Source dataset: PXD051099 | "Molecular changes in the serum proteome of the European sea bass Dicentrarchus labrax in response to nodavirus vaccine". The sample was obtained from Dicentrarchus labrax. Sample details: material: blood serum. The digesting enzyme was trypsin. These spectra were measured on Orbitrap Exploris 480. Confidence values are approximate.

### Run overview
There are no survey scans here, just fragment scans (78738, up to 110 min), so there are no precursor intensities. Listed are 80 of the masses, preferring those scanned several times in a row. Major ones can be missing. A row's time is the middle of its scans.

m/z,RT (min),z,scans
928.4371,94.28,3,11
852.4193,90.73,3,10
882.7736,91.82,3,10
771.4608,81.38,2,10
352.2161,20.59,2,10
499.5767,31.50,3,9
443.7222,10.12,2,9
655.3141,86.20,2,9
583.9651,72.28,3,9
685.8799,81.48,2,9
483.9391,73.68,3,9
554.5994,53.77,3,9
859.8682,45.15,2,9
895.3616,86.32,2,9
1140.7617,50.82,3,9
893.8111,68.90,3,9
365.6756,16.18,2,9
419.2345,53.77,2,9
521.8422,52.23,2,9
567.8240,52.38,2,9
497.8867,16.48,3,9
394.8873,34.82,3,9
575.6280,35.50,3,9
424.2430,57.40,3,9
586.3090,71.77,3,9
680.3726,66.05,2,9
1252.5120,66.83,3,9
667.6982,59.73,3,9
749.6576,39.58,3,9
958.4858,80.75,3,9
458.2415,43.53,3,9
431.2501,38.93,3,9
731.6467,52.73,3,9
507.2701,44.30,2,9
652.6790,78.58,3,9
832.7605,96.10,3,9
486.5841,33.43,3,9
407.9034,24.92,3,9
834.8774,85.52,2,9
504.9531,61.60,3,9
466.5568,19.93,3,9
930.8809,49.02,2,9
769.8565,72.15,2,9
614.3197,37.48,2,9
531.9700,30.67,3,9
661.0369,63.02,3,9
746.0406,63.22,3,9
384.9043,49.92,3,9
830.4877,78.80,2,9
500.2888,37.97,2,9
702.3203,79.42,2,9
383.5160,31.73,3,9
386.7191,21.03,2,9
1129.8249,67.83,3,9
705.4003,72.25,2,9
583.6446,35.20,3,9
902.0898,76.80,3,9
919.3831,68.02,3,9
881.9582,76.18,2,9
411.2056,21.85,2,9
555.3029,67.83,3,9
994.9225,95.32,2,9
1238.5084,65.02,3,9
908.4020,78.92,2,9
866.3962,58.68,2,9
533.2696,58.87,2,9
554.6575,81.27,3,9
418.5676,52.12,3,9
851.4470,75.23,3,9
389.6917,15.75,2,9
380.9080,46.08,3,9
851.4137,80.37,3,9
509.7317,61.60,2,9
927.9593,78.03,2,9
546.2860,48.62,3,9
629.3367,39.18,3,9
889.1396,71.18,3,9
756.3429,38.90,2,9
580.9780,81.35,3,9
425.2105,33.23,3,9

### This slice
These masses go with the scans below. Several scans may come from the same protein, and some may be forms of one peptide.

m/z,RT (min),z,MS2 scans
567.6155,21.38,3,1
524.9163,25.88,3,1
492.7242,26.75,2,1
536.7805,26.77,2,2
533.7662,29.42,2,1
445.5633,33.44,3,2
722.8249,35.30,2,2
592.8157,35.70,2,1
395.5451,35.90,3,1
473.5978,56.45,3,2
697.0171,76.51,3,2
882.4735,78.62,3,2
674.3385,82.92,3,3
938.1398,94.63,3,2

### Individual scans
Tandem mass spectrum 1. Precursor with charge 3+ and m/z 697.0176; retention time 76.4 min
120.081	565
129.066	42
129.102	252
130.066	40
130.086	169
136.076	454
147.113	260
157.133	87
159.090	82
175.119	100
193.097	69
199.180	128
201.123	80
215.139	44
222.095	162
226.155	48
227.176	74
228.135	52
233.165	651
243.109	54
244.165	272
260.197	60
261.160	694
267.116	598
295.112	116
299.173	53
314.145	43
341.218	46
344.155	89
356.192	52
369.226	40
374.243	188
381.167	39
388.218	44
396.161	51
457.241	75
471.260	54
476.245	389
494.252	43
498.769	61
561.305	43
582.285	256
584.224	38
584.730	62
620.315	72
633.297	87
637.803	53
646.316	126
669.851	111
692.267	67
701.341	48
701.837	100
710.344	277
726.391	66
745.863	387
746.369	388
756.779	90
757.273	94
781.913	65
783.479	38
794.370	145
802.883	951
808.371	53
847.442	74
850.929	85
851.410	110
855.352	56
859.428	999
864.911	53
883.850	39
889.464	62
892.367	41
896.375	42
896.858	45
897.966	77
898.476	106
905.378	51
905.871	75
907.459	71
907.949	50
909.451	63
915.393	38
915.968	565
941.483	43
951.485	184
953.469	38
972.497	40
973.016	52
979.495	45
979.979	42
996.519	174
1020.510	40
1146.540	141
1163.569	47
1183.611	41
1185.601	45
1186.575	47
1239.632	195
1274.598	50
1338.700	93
ID: MYTNQLVGWHLINMGSPK - 0.99
Protein: ferroxidase (f5, A0A8C4P120)
Assigned peaks: y(1)-H2O+ = 129.102 | y(1)-NH3+ = 130.086 | imm. Y = 136.076 | y(1)+ = 147.113 | imm. W = 159.090 | y(2)-H2O+ = 226.155 | y(2)+ = 244.165 | a(2)+ = 267.116 | b(2)+ = 295.112 | QLV internal = 341.218 | TNQ internal = 344.155 | NQL internal = 356.192 | GWH internal = 381.167 | y(4)+ = 388.218 | b(3)+ = 396.161 | TNQL internal = 457.241 | GWHL internal = 494.252 | y(9)++ = 498.769 | y(11)++ = 620.315 | y(6)+ = 633.297 | y(12)++ = 669.851 | y(13)++ = 726.391 | y(14)-NH3++ = 781.913 | y(15)++ = 847.442 | b(14)++ = 851.410 | y(16)-NH3++ = 889.464 | y(16)++ = 897.966 | y(17)++ = 979.495 | y(9)+ = 996.519 | y(11)+ = 1239.632 | y(12)+ = 1338.700

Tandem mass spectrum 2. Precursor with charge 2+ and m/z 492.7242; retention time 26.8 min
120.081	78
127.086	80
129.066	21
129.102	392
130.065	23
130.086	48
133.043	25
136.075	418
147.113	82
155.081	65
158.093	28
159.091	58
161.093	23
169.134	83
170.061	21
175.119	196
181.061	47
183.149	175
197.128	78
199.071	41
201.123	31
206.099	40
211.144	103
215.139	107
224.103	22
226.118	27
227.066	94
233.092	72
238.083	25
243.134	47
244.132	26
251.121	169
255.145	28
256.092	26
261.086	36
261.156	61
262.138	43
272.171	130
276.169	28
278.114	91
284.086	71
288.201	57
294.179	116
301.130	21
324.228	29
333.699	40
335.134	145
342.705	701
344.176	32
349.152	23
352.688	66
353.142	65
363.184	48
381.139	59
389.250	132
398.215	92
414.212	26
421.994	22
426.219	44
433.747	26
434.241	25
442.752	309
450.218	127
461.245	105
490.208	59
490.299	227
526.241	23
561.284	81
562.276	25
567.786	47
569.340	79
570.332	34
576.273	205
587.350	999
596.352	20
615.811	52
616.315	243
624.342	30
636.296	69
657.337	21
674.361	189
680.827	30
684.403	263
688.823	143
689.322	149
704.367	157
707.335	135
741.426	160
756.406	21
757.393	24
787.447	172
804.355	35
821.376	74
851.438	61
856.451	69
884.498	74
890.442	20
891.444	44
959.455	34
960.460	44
ID: YNAWSTDK - 0.99
Protein: ferroxidase (f5, A0A8C4P120)
Assigned peaks: y(1)-H2O+ = 129.102 | y(1)-NH3+ = 130.086 | imm. Y = 136.075 | y(1)+ = 147.113 | imm. W = 159.091 | y(2)-H2O+ = 244.132 | b(2)-NH3+ = 261.086 | y(2)+ = 262.138 | b(2)+ = 278.114 | b(3)+ = 349.152 | y(3)+ = 363.184 | y(4)+ = 450.218 | y(5)+ = 636.296 | y(6)-H2O+ = 689.322 | y(6)+ = 707.335 | y(7)-NH3+ = 804.355 | y(7)+ = 821.376
Probable co-eluting peptide: VPLLYHNK (2+, m/z 492.29): b(2)+ = 197.128 | y(2)+ = 261.156 | y(3)+ = 398.215 | y(5)+ = 674.361 | y(6)+ = 787.447 | y(7)+ = 884.498

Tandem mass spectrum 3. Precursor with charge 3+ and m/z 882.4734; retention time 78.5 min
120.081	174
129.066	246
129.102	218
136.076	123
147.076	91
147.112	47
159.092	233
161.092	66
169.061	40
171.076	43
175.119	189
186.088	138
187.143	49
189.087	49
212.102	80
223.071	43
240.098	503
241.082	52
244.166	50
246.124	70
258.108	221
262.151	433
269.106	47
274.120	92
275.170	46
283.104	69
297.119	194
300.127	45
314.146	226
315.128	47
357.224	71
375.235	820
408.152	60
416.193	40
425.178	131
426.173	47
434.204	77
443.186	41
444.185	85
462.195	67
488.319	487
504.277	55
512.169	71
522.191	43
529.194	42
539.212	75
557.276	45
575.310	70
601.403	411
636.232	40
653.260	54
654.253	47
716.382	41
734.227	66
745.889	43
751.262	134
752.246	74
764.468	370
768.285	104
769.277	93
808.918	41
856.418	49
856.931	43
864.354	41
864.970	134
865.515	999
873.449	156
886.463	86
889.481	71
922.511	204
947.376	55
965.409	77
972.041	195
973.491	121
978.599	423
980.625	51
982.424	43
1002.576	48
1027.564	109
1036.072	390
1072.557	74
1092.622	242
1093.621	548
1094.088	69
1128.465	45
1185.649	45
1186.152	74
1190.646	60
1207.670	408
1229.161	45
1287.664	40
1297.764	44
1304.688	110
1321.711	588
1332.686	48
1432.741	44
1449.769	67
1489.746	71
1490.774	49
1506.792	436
ID: TSSWIQVDFQRPVVISQVATQGAK - 0.99
Protein: ferroxidase (f5, A0A8C4P120)
Assigned peaks: imm. F = 120.081 | y(1)-H2O+ = 129.102 | y(1)+ = 147.112 | imm. W = 159.092 | a(2)+ = 161.092 | b(2)-H2O+ = 171.076 | b(2)+ = 189.087 | b(3)-H2O+ = 258.108 | y(3)+ = 275.170 | a(4)+ = 434.204 | b(4)-H2O+ = 444.185 | b(4)+ = 462.195 | y(5)+ = 504.277 | b(5)-H2O+ = 557.276 | y(6)+ = 575.310 | y(9)+ = 889.481 | y(17)++ = 922.511 | y(18)++ = 972.041 | y(10)+ = 1002.576 | y(19)-NH3++ = 1027.564 | b(18)++ = 1036.072 | y(20)++ = 1092.622 | y(21)++ = 1185.649 | y(21)++ iso1 = 1186.152 | y(22)++ = 1229.161 | y(13)+ = 1297.764

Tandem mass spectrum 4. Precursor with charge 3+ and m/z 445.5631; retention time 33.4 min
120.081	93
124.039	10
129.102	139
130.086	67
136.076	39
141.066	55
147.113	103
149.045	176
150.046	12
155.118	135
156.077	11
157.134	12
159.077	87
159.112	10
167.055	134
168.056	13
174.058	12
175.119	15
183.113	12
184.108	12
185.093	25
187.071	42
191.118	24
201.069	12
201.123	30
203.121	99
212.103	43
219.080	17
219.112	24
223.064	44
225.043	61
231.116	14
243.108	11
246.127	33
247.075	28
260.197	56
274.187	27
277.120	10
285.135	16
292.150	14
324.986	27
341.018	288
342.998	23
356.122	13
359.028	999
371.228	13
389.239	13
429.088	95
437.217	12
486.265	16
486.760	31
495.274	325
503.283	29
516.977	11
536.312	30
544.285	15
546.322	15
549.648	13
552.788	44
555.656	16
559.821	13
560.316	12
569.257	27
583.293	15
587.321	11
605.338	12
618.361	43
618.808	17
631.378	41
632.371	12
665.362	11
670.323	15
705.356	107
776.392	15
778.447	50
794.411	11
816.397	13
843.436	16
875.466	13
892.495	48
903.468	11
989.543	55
ID: VMDPNFKENLK - 0.98
Protein: ferroxidase (f5, A0A8C4P120)
Assigned peaks: imm. F = 120.081 | y(1)-H2O+ = 129.102 | y(1)-NH3+ = 130.086 | y(1)+ = 147.113 | a(2)+ = 203.121 | b(2)+ = 231.116 | y(2)+ = 260.197 | y(8)-NH3++ = 486.760 | y(8)++ = 495.274 | y(4)+ = 503.283 | y(9)++ = 552.788 | y(5)+ = 631.378 | y(6)+ = 778.447 | y(7)-NH3+ = 875.466 | y(7)+ = 892.495 | y(8)+ = 989.543

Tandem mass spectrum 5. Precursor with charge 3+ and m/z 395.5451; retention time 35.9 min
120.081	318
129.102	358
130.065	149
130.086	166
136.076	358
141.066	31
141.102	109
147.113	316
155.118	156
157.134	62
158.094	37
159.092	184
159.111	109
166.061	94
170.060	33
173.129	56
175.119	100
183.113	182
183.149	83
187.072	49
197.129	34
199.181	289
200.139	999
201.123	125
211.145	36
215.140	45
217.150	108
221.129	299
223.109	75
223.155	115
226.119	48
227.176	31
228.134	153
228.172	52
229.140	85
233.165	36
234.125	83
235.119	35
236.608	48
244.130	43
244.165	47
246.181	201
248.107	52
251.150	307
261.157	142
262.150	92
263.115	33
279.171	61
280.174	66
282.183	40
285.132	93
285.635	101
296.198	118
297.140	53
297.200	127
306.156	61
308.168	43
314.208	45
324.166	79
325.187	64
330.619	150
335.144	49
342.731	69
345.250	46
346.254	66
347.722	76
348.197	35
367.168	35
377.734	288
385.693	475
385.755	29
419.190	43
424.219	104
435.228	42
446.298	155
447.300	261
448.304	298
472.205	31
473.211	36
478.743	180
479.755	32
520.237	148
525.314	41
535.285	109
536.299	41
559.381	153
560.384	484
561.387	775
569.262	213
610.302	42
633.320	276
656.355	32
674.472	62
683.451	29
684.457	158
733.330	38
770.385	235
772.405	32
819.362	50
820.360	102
ID: LHPINWYNK - 0.90
Protein: ferroxidase (f5, A0A8C4P120)
Assigned peaks: y(1)-H2O+ = 129.102 | y(1)-NH3+ = 130.086 | imm. Y = 136.076 | y(1)+ = 147.113 | imm. W = 159.092 | a(2)+ = 223.155 | y(2)-NH3+ = 244.130 | b(2)+ = 251.150 | y(2)+ = 261.157 | y(4)-NH3++ = 297.140 | b(3)+ = 348.197 | y(3)+ = 424.219 | y(4)+ = 610.302

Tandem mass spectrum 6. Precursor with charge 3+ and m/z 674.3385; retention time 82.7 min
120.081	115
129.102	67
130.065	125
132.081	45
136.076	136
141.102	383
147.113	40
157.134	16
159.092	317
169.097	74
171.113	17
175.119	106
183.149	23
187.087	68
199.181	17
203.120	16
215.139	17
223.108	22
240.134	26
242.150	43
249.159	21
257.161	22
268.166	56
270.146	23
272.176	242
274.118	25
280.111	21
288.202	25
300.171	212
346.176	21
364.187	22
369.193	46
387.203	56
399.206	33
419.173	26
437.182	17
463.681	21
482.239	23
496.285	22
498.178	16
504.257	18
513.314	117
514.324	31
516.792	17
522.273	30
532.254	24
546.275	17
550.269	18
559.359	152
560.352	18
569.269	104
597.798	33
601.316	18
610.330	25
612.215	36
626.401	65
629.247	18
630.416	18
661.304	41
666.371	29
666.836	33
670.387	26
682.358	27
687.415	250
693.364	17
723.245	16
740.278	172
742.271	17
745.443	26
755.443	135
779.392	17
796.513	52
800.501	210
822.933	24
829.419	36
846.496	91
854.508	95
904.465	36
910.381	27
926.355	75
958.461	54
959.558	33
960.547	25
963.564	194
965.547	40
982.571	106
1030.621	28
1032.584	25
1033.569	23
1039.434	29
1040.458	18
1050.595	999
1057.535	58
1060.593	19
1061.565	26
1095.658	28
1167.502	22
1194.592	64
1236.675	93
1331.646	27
ID: HNDMNQWLQVELPQIR - 0.99
Protein: ferroxidase (f5, A0A8C4P120)
Assigned peaks: imm. W = 159.092 | y(1)+ = 175.119 | y(4)++ = 257.161 | y(2)+ = 288.202 | b(7)++ = 463.681 | y(4)-NH3+ = 496.285 | b(4)+ = 498.178 | y(4)+ = 513.314 | b(5)+ = 612.215 | y(5)+ = 626.401 | b(6)-NH3+ = 723.245 | b(6)+ = 740.278 | y(6)+ = 755.443 | y(7)+ = 854.508 | b(7)+ = 926.355 | y(8)-NH3+ = 965.547 | y(8)+ = 982.571 | b(8)+ = 1039.434 | y(9)+ = 1095.658 | b(9)+ = 1167.502
Probable co-eluting peptide: EKVKETFQAITDALSLVK (3+, m/z 674.05): y(1)+ = 147.113 | y(6)+ = 630.416 | y(7)+ = 745.443 | y(8)+ = 846.496 | y(10)+ = 1030.621 | b(9)+ = 1061.565

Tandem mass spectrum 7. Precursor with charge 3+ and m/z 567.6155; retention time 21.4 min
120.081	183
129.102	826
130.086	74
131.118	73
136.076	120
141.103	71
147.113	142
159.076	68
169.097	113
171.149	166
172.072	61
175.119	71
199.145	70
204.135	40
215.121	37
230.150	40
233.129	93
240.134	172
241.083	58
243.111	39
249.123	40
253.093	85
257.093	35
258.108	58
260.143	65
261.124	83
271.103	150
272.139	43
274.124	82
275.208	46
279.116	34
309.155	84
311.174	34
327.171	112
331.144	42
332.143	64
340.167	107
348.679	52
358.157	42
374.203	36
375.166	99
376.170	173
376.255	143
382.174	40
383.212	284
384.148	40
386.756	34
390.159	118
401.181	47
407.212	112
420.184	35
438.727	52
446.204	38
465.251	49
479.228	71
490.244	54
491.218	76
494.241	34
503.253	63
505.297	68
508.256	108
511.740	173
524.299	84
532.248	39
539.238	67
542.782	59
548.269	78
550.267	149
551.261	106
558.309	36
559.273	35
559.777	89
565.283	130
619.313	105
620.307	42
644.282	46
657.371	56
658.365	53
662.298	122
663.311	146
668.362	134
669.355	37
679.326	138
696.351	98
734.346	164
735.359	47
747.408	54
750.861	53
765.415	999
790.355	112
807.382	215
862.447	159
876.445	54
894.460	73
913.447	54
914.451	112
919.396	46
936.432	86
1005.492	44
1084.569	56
ID: KMFTGNQEPYETKK - 0.99
Protein: ferroxidase (f5, A0A8C4P120)
Assigned peaks: imm. F = 120.081 | y(1)-H2O+ = 129.102 | y(1)-NH3+ = 130.086 | imm. Y = 136.076 | y(1)+ = 147.113 | TG internal = 159.076 | GN internal = 172.072 | TK internal = 230.150 | PY-CO internal = 233.129 | NQ internal = 243.111 | FT internal = 249.123 | QE internal = 258.108 | b(2)+ = 260.143 | PY internal = 261.124 | y(2)+ = 275.208 | MF internal = 279.116 | b(6)++ = 340.167 | y(6)-H2O++ = 374.203 | y(3)+ = 376.255 | y(6)++ = 383.212 | TGNQ internal = 401.181 | b(3)+ = 407.212 | y(7)-H2O++ = 438.727 | b(4)-H2O+ = 490.244 | PYET internal = 491.218 | y(8)-NH3++ = 503.253 | y(4)+ = 505.297 | b(4)+ = 508.256 | y(9)-H2O++ = 559.777 | b(5)+ = 565.283 | PYETK internal = 619.313 | b(6)-NH3+ = 662.298 | y(5)+ = 668.362 | b(6)+ = 679.326 | y(6)-H2O+ = 747.408 | y(6)+ = 765.415 | b(7)-NH3+ = 790.355 | b(7)+ = 807.382 | y(7)-H2O+ = 876.445 | y(7)+ = 894.460 | b(8)-NH3+ = 919.396 | b(8)+ = 936.432 | y(8)-NH3+ = 1005.492

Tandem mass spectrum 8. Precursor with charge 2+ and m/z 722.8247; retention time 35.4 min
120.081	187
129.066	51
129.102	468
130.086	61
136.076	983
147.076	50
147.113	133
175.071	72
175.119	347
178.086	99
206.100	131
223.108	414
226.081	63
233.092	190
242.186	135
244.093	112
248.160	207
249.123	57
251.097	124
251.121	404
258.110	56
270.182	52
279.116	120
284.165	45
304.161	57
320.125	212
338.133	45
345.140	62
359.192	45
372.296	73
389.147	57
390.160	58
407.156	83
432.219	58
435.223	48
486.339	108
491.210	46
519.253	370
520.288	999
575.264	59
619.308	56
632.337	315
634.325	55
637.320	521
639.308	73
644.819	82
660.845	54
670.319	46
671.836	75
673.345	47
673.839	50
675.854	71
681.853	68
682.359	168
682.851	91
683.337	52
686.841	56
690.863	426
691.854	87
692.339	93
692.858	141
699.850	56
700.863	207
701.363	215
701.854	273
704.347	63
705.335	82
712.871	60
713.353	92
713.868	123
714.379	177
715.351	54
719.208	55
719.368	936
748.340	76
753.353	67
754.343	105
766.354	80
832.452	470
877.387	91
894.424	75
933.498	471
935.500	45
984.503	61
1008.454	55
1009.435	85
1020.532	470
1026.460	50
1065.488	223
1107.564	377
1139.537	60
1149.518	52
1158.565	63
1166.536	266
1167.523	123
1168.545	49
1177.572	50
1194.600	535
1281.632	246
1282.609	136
ID: MFTGNQEPYETK - 0.99
Protein: ferroxidase (f5, A0A8C4P120)
Assigned peaks: imm. F = 120.081 | y(1)-H2O+ = 129.102 | y(1)-NH3+ = 130.086 | imm. Y = 136.076 | y(1)+ = 147.113 | y(2)+ = 248.160 | a(2)+ = 251.121 | b(2)+ = 279.116 | y(3)-H2O+ = 359.192 | PYET internal = 491.210 | y(10)-NH3++ = 575.264 | y(5)-H2O+ = 619.308 | y(5)+ = 637.320 | y(6)-H2O+ = 748.340 | y(6)+ = 766.354 | y(7)-NH3+ = 877.387 | y(7)+ = 894.424 | y(8)+ = 1008.454 | y(9)+ = 1065.488 | y(10)-NH3+ = 1149.518 | y(10)+ = 1166.536
Probable co-eluting peptide: YSSSSTLSLSQER (2+, m/z 722.85): y(1)+ = 175.119 | y(2)+ = 304.161 | b(3)+ = 338.133 | y(3)+ = 432.219 | y(4)+ = 519.253 | y(5)+ = 632.337 | y(6)+ = 719.368 | y(7)+ = 832.452 | y(8)+ = 933.498 | y(9)+ = 1020.532 | y(10)+ = 1107.564 | y(11)+ = 1194.600 | y(12)+ = 1281.632

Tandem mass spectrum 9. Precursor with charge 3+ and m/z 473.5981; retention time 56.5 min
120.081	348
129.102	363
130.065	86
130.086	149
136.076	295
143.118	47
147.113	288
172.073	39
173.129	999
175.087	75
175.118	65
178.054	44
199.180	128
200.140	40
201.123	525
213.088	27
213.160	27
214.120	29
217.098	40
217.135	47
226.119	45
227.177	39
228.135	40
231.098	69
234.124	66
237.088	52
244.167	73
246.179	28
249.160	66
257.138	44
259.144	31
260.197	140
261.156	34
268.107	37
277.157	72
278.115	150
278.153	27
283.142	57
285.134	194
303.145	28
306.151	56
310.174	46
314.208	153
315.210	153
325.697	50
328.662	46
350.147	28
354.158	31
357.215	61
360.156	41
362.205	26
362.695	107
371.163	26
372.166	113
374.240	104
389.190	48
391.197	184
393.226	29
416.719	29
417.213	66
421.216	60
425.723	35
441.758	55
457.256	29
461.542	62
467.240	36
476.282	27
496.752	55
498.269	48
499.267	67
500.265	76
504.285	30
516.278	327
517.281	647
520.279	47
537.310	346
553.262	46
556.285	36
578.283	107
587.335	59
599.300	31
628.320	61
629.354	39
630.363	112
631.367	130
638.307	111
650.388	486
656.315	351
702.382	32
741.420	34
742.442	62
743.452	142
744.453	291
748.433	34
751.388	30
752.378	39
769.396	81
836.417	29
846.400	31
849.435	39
ID: FHSINGIIYNLK - 0.99
Protein: ferroxidase (f5, A0A8C4P120)
Assigned peaks: imm. F = 120.081 | y(1)-H2O+ = 129.102 | y(1)-NH3+ = 130.086 | imm. Y = 136.076 | y(1)+ = 147.113 | b(4)-H2O++ = 234.124 | a(2)+ = 257.138 | y(2)+ = 260.197 | b(2)+ = 285.134 | y(5)++ = 325.697 | b(6)++ = 328.662 | b(3)-H2O+ = 354.158 | y(3)-NH3+ = 357.215 | b(3)+ = 372.166 | y(3)+ = 374.240 | IYN internal = 391.197 | b(4)-H2O+ = 467.240 | IIYN internal = 504.285 | y(4)-NH3+ = 520.279 | b(5)+ = 599.300 | b(11)-NH3++ = 628.320 | b(6)-H2O+ = 638.307 | y(5)+ = 650.388 | b(6)+ = 656.315 | b(7)-H2O+ = 751.388 | b(7)-NH3+ = 752.378 | b(7)+ = 769.396

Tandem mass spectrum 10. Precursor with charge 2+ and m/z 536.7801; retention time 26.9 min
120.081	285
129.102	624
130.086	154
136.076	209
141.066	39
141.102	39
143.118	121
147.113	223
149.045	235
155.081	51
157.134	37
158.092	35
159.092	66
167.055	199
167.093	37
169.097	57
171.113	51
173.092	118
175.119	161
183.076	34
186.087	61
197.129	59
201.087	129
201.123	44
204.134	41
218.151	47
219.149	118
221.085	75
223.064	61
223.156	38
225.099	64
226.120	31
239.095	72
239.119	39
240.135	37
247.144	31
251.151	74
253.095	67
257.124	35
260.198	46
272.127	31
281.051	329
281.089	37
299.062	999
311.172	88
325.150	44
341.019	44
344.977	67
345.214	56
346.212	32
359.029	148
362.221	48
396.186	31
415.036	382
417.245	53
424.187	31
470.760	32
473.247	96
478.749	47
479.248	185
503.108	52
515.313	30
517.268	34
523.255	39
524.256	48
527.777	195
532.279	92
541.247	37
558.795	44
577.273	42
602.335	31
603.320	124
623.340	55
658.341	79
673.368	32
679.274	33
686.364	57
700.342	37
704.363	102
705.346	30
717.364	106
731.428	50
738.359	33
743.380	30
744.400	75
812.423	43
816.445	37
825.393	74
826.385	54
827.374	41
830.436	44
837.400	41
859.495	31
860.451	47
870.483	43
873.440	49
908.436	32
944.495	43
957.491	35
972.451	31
ID: QGAVNAWQAK - 0.99
Protein: ferroxidase (f5, A0A8C4P120)
Assigned peaks: y(1)-H2O+ = 129.102 | y(1)-NH3+ = 130.086 | y(1)+ = 147.113 | a(2)+ = 158.092 | imm. W = 159.092 | b(2)+ = 186.087 | y(2)-NH3+ = 201.123 | y(2)+ = 218.151 | b(3)+ = 257.124 | y(3)+ = 346.212 | b(6)-H2O+ = 523.255 | b(6)-NH3+ = 524.256 | parent-H2O++ = 527.777 | y(4)+ = 532.279 | y(5)+ = 603.320 | y(6)-NH3+ = 700.342 | y(6)+ = 717.364 | y(7)+ = 816.445 | b(8)-H2O+ = 837.400 | b(9)-H2O+ = 908.436 | y(9)+ = 944.495

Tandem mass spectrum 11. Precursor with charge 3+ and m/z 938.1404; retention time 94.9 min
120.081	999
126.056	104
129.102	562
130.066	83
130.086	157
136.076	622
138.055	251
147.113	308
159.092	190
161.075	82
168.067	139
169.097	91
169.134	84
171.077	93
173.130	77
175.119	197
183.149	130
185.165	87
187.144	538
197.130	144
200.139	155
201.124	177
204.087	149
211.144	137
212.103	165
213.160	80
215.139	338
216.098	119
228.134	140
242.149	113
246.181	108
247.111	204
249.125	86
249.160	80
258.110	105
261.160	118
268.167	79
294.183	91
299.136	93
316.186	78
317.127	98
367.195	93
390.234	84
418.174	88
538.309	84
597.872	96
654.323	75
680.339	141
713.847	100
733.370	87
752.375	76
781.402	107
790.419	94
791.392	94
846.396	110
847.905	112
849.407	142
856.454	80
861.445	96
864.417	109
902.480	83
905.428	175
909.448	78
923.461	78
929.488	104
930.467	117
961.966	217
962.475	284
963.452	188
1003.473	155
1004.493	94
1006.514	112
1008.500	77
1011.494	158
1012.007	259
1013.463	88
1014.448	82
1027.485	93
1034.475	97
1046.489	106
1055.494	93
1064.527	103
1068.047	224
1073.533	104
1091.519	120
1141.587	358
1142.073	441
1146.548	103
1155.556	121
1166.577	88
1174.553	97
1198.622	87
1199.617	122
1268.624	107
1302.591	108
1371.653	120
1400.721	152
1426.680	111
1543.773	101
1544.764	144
ID: GMQTLFLVLDNDC[+57.0215]YRPLGLESGSVK - 0.99
Protein: ferroxidase (f5, A0A8C4P120)
Assigned peaks: imm. F = 120.081 | y(1)-H2O+ = 129.102 | y(1)-NH3+ = 130.086 | imm. Y = 136.076 | y(1)+ = 147.113 | a(2)+ = 161.075 | y(2)+ = 246.181 | PLG internal = 268.167 | y(3)-NH3+ = 316.186 | b(3)+ = 317.127 | y(4)+ = 390.234 | b(4)+ = 418.174 | y(13)++ = 733.370 | y(15)++ = 847.905 | y(16)++ = 905.428 | y(17)++ = 961.966 | b(16)++ = 962.475 | y(18)++ = 1011.494 | y(19)++ = 1068.047 | y(20)++ = 1141.587

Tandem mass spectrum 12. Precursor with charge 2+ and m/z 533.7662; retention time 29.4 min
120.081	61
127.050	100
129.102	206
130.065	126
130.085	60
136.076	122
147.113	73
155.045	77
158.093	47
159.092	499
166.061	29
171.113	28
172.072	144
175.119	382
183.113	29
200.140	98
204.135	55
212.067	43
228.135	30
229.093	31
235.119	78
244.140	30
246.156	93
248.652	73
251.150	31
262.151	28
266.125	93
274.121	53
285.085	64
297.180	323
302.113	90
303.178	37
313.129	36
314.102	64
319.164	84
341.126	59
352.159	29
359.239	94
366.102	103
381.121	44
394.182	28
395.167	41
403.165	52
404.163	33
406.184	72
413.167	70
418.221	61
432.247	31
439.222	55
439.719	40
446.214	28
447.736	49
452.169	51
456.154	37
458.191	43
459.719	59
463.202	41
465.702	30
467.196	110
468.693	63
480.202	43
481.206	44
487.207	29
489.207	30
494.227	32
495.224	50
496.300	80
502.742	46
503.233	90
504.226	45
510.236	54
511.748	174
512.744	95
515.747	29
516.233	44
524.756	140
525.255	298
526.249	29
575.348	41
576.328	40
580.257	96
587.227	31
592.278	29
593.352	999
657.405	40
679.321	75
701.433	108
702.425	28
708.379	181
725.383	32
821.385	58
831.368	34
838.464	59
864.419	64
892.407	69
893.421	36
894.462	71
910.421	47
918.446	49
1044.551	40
ID: GNWDPHLAR isolated at M+1 - 0.99
Protein: ferroxidase (f5, A0A8C4P120)
Assigned peaks: b(2)-NH3+ = 155.045 | y(1)-NH3+ = 158.093 | imm. W = 159.092 | b(2)+ = 172.072 | y(1)+ = 175.119 | PH internal = 235.119 | y(2)+ = 246.156 | y(4)++ = 248.652 | HL internal = 251.150 | WD-CO internal = 274.121 | y(5)++ = 297.180 | WD internal = 302.113 | b(3)-NH3+ = 341.126 | y(3)+ = 359.239 | y(7)-NH3++ = 439.222 | y(7)++ = 447.736 | b(4)-NH3+ = 456.154 | y(4)+ = 496.300 | parent-NH3++ = 524.756 | parent-NH3++ iso1 = 525.255 | y(5)-NH3+ = 576.328 | y(5)+ = 593.352 | y(6)+ = 708.379 | y(7)+ = 894.462

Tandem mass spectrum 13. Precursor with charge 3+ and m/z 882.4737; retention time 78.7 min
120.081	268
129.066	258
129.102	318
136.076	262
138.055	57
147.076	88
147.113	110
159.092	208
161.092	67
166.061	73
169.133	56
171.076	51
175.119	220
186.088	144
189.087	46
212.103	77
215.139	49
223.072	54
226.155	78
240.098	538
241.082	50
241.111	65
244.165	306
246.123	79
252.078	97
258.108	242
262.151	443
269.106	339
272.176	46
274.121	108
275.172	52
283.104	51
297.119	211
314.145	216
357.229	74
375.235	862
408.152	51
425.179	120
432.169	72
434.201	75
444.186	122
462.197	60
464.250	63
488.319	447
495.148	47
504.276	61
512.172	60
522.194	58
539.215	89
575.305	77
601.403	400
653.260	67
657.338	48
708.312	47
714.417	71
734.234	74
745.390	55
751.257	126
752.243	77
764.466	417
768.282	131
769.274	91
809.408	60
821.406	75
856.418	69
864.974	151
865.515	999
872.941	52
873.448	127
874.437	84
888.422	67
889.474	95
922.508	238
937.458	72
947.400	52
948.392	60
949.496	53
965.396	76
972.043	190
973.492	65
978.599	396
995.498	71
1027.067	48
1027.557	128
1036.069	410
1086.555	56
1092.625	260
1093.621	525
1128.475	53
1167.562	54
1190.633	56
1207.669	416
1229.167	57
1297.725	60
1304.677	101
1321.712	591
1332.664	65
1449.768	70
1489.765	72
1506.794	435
Same precursor as scan 3 and at about the same time. Shared peaks include that scan's y(3)+, y(5)+, y(6)+, y(9)+, y(17)++, y(18)++, y(20)++ and y(22)++.
ID: TSSWIQVDFQRPVVISQVATQGAK - 0.90
Protein: ferroxidase (f5, A0A8C4P120)
Assigned peaks: imm. F = 120.081 | y(1)-H2O+ = 129.102 | y(1)+ = 147.113 | imm. W = 159.092 | a(2)+ = 161.092 | b(2)-H2O+ = 171.076 | b(2)+ = 189.087 | b(3)-H2O+ = 258.108 | y(3)+ = 275.172 | a(4)+ = 434.201 | b(4)-H2O+ = 444.186 | b(4)+ = 462.197 | y(5)+ = 504.276 | y(6)+ = 575.305 | y(9)+ = 889.474 | y(17)++ = 922.508 | y(18)++ = 972.043 | b(18)-H2O++ = 1027.067 | b(18)-NH3++ = 1027.557 | b(18)++ = 1036.069 | y(20)++ = 1092.625 | y(22)++ = 1229.167 | y(13)+ = 1297.725

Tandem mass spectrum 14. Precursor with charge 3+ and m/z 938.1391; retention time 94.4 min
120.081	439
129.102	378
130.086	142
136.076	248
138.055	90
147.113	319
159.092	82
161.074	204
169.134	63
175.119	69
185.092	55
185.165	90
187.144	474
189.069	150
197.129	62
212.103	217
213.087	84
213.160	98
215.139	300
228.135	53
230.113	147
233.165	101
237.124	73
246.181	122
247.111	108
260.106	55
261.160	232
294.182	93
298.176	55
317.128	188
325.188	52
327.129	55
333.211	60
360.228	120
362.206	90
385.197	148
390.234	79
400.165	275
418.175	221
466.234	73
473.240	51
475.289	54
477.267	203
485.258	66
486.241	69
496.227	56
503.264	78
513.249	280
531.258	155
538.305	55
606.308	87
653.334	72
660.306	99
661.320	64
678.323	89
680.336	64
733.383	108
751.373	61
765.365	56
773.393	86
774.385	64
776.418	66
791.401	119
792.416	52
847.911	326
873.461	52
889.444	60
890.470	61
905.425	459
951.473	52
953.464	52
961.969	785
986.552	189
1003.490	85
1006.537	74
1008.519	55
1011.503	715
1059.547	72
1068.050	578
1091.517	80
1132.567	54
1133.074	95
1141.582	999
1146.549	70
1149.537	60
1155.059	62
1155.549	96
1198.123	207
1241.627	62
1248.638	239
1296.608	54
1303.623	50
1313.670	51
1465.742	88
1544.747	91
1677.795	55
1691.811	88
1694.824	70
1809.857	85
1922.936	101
Same precursor as scan 11 and at about the same time. The peaks in common include that scan's y(4)+, y(13)++, y(15)++, y(16)++, y(17)++, y(18)++, y(19)++ and y(20)++.
ID: GMQTLFLVLDNDC[+57.0215]YRPLGLESGSVK - 0.99
Protein: ferroxidase (f5, A0A8C4P120)
Assigned peaks: imm. F = 120.081 | y(1)-H2O+ = 129.102 | y(1)-NH3+ = 130.086 | imm. Y = 136.076 | y(1)+ = 147.113 | a(2)+ = 161.074 | LV-CO internal = 185.165 | TL-CO internal = 187.144 | b(2)+ = 189.069 | TL-H2O internal = 197.129 | QT-H2O internal = 212.103 | LV internal = 213.160 | TL internal = 215.139 | QT internal = 230.113 | LF-CO internal = 233.165 | y(2)+ = 246.181 | MQ internal = 260.106 | LF internal = 261.160 | b(3)+ = 317.128 | y(3)+ = 333.211 | FLV internal = 360.228 | TLF internal = 362.206 | y(4)+ = 390.234 | b(4)-H2O+ = 400.165 | b(4)+ = 418.175 | TLFL internal = 475.289 | y(5)+ = 477.267 | y(10)-NH3++ = 485.258 | a(5)+ = 503.264 | b(5)-H2O+ = 513.249 | b(5)+ = 531.258 | y(6)+ = 606.308 | b(6)-H2O+ = 660.306 | b(6)+ = 678.323 | y(13)++ = 733.383 | b(7)-H2O+ = 773.393 | b(7)-NH3+ = 774.385 | y(8)+ = 776.418 | b(7)+ = 791.401 | y(15)++ = 847.911 | b(8)-NH3+ = 873.461 | b(8)+ = 890.470 | y(16)++ = 905.425 | b(16)-H2O++ = 953.464 | y(17)++ = 961.969 | y(10)+ = 986.552 | y(18)++ = 1011.503 | y(19)-NH3++ = 1059.547 | y(19)++ = 1068.050 | y(20)-H2O++ = 1132.567 | y(20)-NH3++ = 1133.074 | y(20)++ = 1141.582 | y(21)++ = 1198.123 | y(22)++ = 1248.638 | y(13)+ = 1465.742 | y(15)-NH3+ = 1677.795 | y(15)+ = 1694.824 | y(16)+ = 1809.857 | y(17)+ = 1922.936

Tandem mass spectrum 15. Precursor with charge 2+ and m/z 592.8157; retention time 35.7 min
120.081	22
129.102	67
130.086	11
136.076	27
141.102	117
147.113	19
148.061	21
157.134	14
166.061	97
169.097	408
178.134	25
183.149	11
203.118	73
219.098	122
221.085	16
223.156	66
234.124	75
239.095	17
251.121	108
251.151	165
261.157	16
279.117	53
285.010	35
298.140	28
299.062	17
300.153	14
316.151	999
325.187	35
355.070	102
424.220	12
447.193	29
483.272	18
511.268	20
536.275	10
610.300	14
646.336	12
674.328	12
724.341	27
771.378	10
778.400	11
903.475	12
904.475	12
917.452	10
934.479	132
The same neutral mass as scan 5, in a different charge state and at about the same time. The peaks in common include that scan's b(2)+, y(1)+, y(2)+, y(3)+ and y(4)+.
ID: LHPINWYNK - 0.99
Protein: ferroxidase (f5, A0A8C4P120)
Assigned peaks: y(1)-H2O+ = 129.102 | y(1)-NH3+ = 130.086 | imm. Y = 136.076 | y(1)+ = 147.113 | a(2)+ = 223.156 | b(2)+ = 251.151 | y(2)+ = 261.157 | y(3)+ = 424.220 | y(8)++ = 536.275 | y(4)+ = 610.300 | y(5)+ = 724.341 | y(7)-NH3+ = 917.452 | y(7)+ = 934.479

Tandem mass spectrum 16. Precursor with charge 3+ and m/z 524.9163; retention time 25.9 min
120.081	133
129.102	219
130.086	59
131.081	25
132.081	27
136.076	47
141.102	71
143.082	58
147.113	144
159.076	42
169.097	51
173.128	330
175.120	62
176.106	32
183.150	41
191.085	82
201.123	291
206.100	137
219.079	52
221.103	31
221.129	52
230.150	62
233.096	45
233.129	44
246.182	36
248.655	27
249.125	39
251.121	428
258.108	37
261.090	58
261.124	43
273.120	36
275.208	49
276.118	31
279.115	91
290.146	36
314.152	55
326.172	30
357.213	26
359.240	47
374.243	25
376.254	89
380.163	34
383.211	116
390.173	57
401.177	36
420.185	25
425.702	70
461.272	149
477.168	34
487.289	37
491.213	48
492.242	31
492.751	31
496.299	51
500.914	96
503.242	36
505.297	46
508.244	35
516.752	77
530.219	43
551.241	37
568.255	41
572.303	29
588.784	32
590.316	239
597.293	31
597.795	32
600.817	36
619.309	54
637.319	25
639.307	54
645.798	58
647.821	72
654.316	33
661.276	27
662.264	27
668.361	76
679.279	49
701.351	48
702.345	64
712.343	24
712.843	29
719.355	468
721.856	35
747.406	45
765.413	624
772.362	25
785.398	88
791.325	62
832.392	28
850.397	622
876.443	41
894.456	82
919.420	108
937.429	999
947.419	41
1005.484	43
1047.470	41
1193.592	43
Compared with scan 8, the neutral mass is about 128.09 Da heavier. Recurring here: scan 8's b(2)+ and y(1)+. Shifted by that mass: that scan's y(2)+ to 376.254 (y(3)+ here), y(5)+ to 765.413 (y(6)+ here), y(6)+ to 894.456 (y(7)+ here).
ID: MFTGNQEPYETKK - 0.99
Protein: ferroxidase (f5, A0A8C4P120)
Assigned peaks: imm. F = 120.081 | y(1)-H2O+ = 129.102 | y(1)-NH3+ = 130.086 | imm. Y = 136.076 | y(1)+ = 147.113 | a(2)+ = 251.121 | TGN internal = 273.120 | y(2)+ = 275.208 | b(2)+ = 279.115 | y(5)-NH3++ = 326.172 | y(3)+ = 376.254 | b(3)+ = 380.163 | y(6)++ = 383.211 | TGNQ internal = 401.177 | FTGN internal = 420.185 | y(4)-H2O+ = 487.289 | PYET internal = 491.213 | y(8)-NH3++ = 503.242 | y(4)+ = 505.297 | y(10)-NH3++ = 588.784 | y(10)++ = 597.293 | y(10)++ iso1 = 597.795 | PYETK internal = 619.309 | y(11)-NH3++ = 639.307 | y(11)++ = 647.821 | b(6)-H2O+ = 661.276 | b(6)-NH3+ = 662.264 | y(5)+ = 668.361 | y(12)-H2O++ = 712.343 | y(12)-NH3++ = 712.843 | y(6)-H2O+ = 747.406 | y(6)+ = 765.413 | y(7)-H2O+ = 876.443 | y(7)+ = 894.456 | y(8)-NH3+ = 1005.484
Probable co-eluting peptide: ISMEESQVK (2+, m/z 525.76): b(2)+ = 201.123 | y(2)+ = 246.182 | y(4)+ = 461.272 | y(5)+ = 590.316 | y(6)+ = 719.355 | y(7)+ = 850.397 | y(8)+ = 937.429

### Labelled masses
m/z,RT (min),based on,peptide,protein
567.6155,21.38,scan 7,KMFTGNQEPYETKK,ferroxidase (A0A8C4P120)
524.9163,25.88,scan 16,MFTGNQEPYETKK,ferroxidase (A0A8C4P120)
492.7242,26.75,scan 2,YNAWSTDK,ferroxidase (A0A8C4P120)
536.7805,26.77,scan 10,QGAVNAWQAK,ferroxidase (A0A8C4P120)
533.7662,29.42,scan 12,GNWDPHLAR isolated at M+1,ferroxidase (A0A8C4P120)
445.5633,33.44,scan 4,VMDPNFKENLK,ferroxidase (A0A8C4P120)
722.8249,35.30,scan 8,MFTGNQEPYETK,ferroxidase (A0A8C4P120)
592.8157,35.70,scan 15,LHPINWYNK,ferroxidase (A0A8C4P120)
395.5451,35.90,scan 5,LHPINWYNK,ferroxidase (A0A8C4P120)
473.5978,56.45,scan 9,FHSINGIIYNLK,ferroxidase (A0A8C4P120)
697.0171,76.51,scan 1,MYTNQLVGWHLINMGSPK,ferroxidase (A0A8C4P120)
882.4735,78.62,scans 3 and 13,TSSWIQVDFQRPVVISQVATQGAK,ferroxidase (A0A8C4P120)
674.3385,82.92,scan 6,HNDMNQWLQVELPQIR,ferroxidase (A0A8C4P120)
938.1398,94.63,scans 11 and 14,GMQTLFLVLDNDC[+57.0215]YRPLGLESGSVK,ferroxidase (A0A8C4P120)

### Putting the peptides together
- Scans 1, 2, 3, 4, 5, 6, 7, 8, 9, 10, 11, 12, 13, 14, 15 and 16: 13 peptides of ferroxidase (f5, A0A8C4P120). These scans cover residues 1563-1585, 1589-1606, 1664-1688, 1699-1707, 1714-1745, 1779-1792, 1806-1814 and 1869-1894 of its 1987 residues.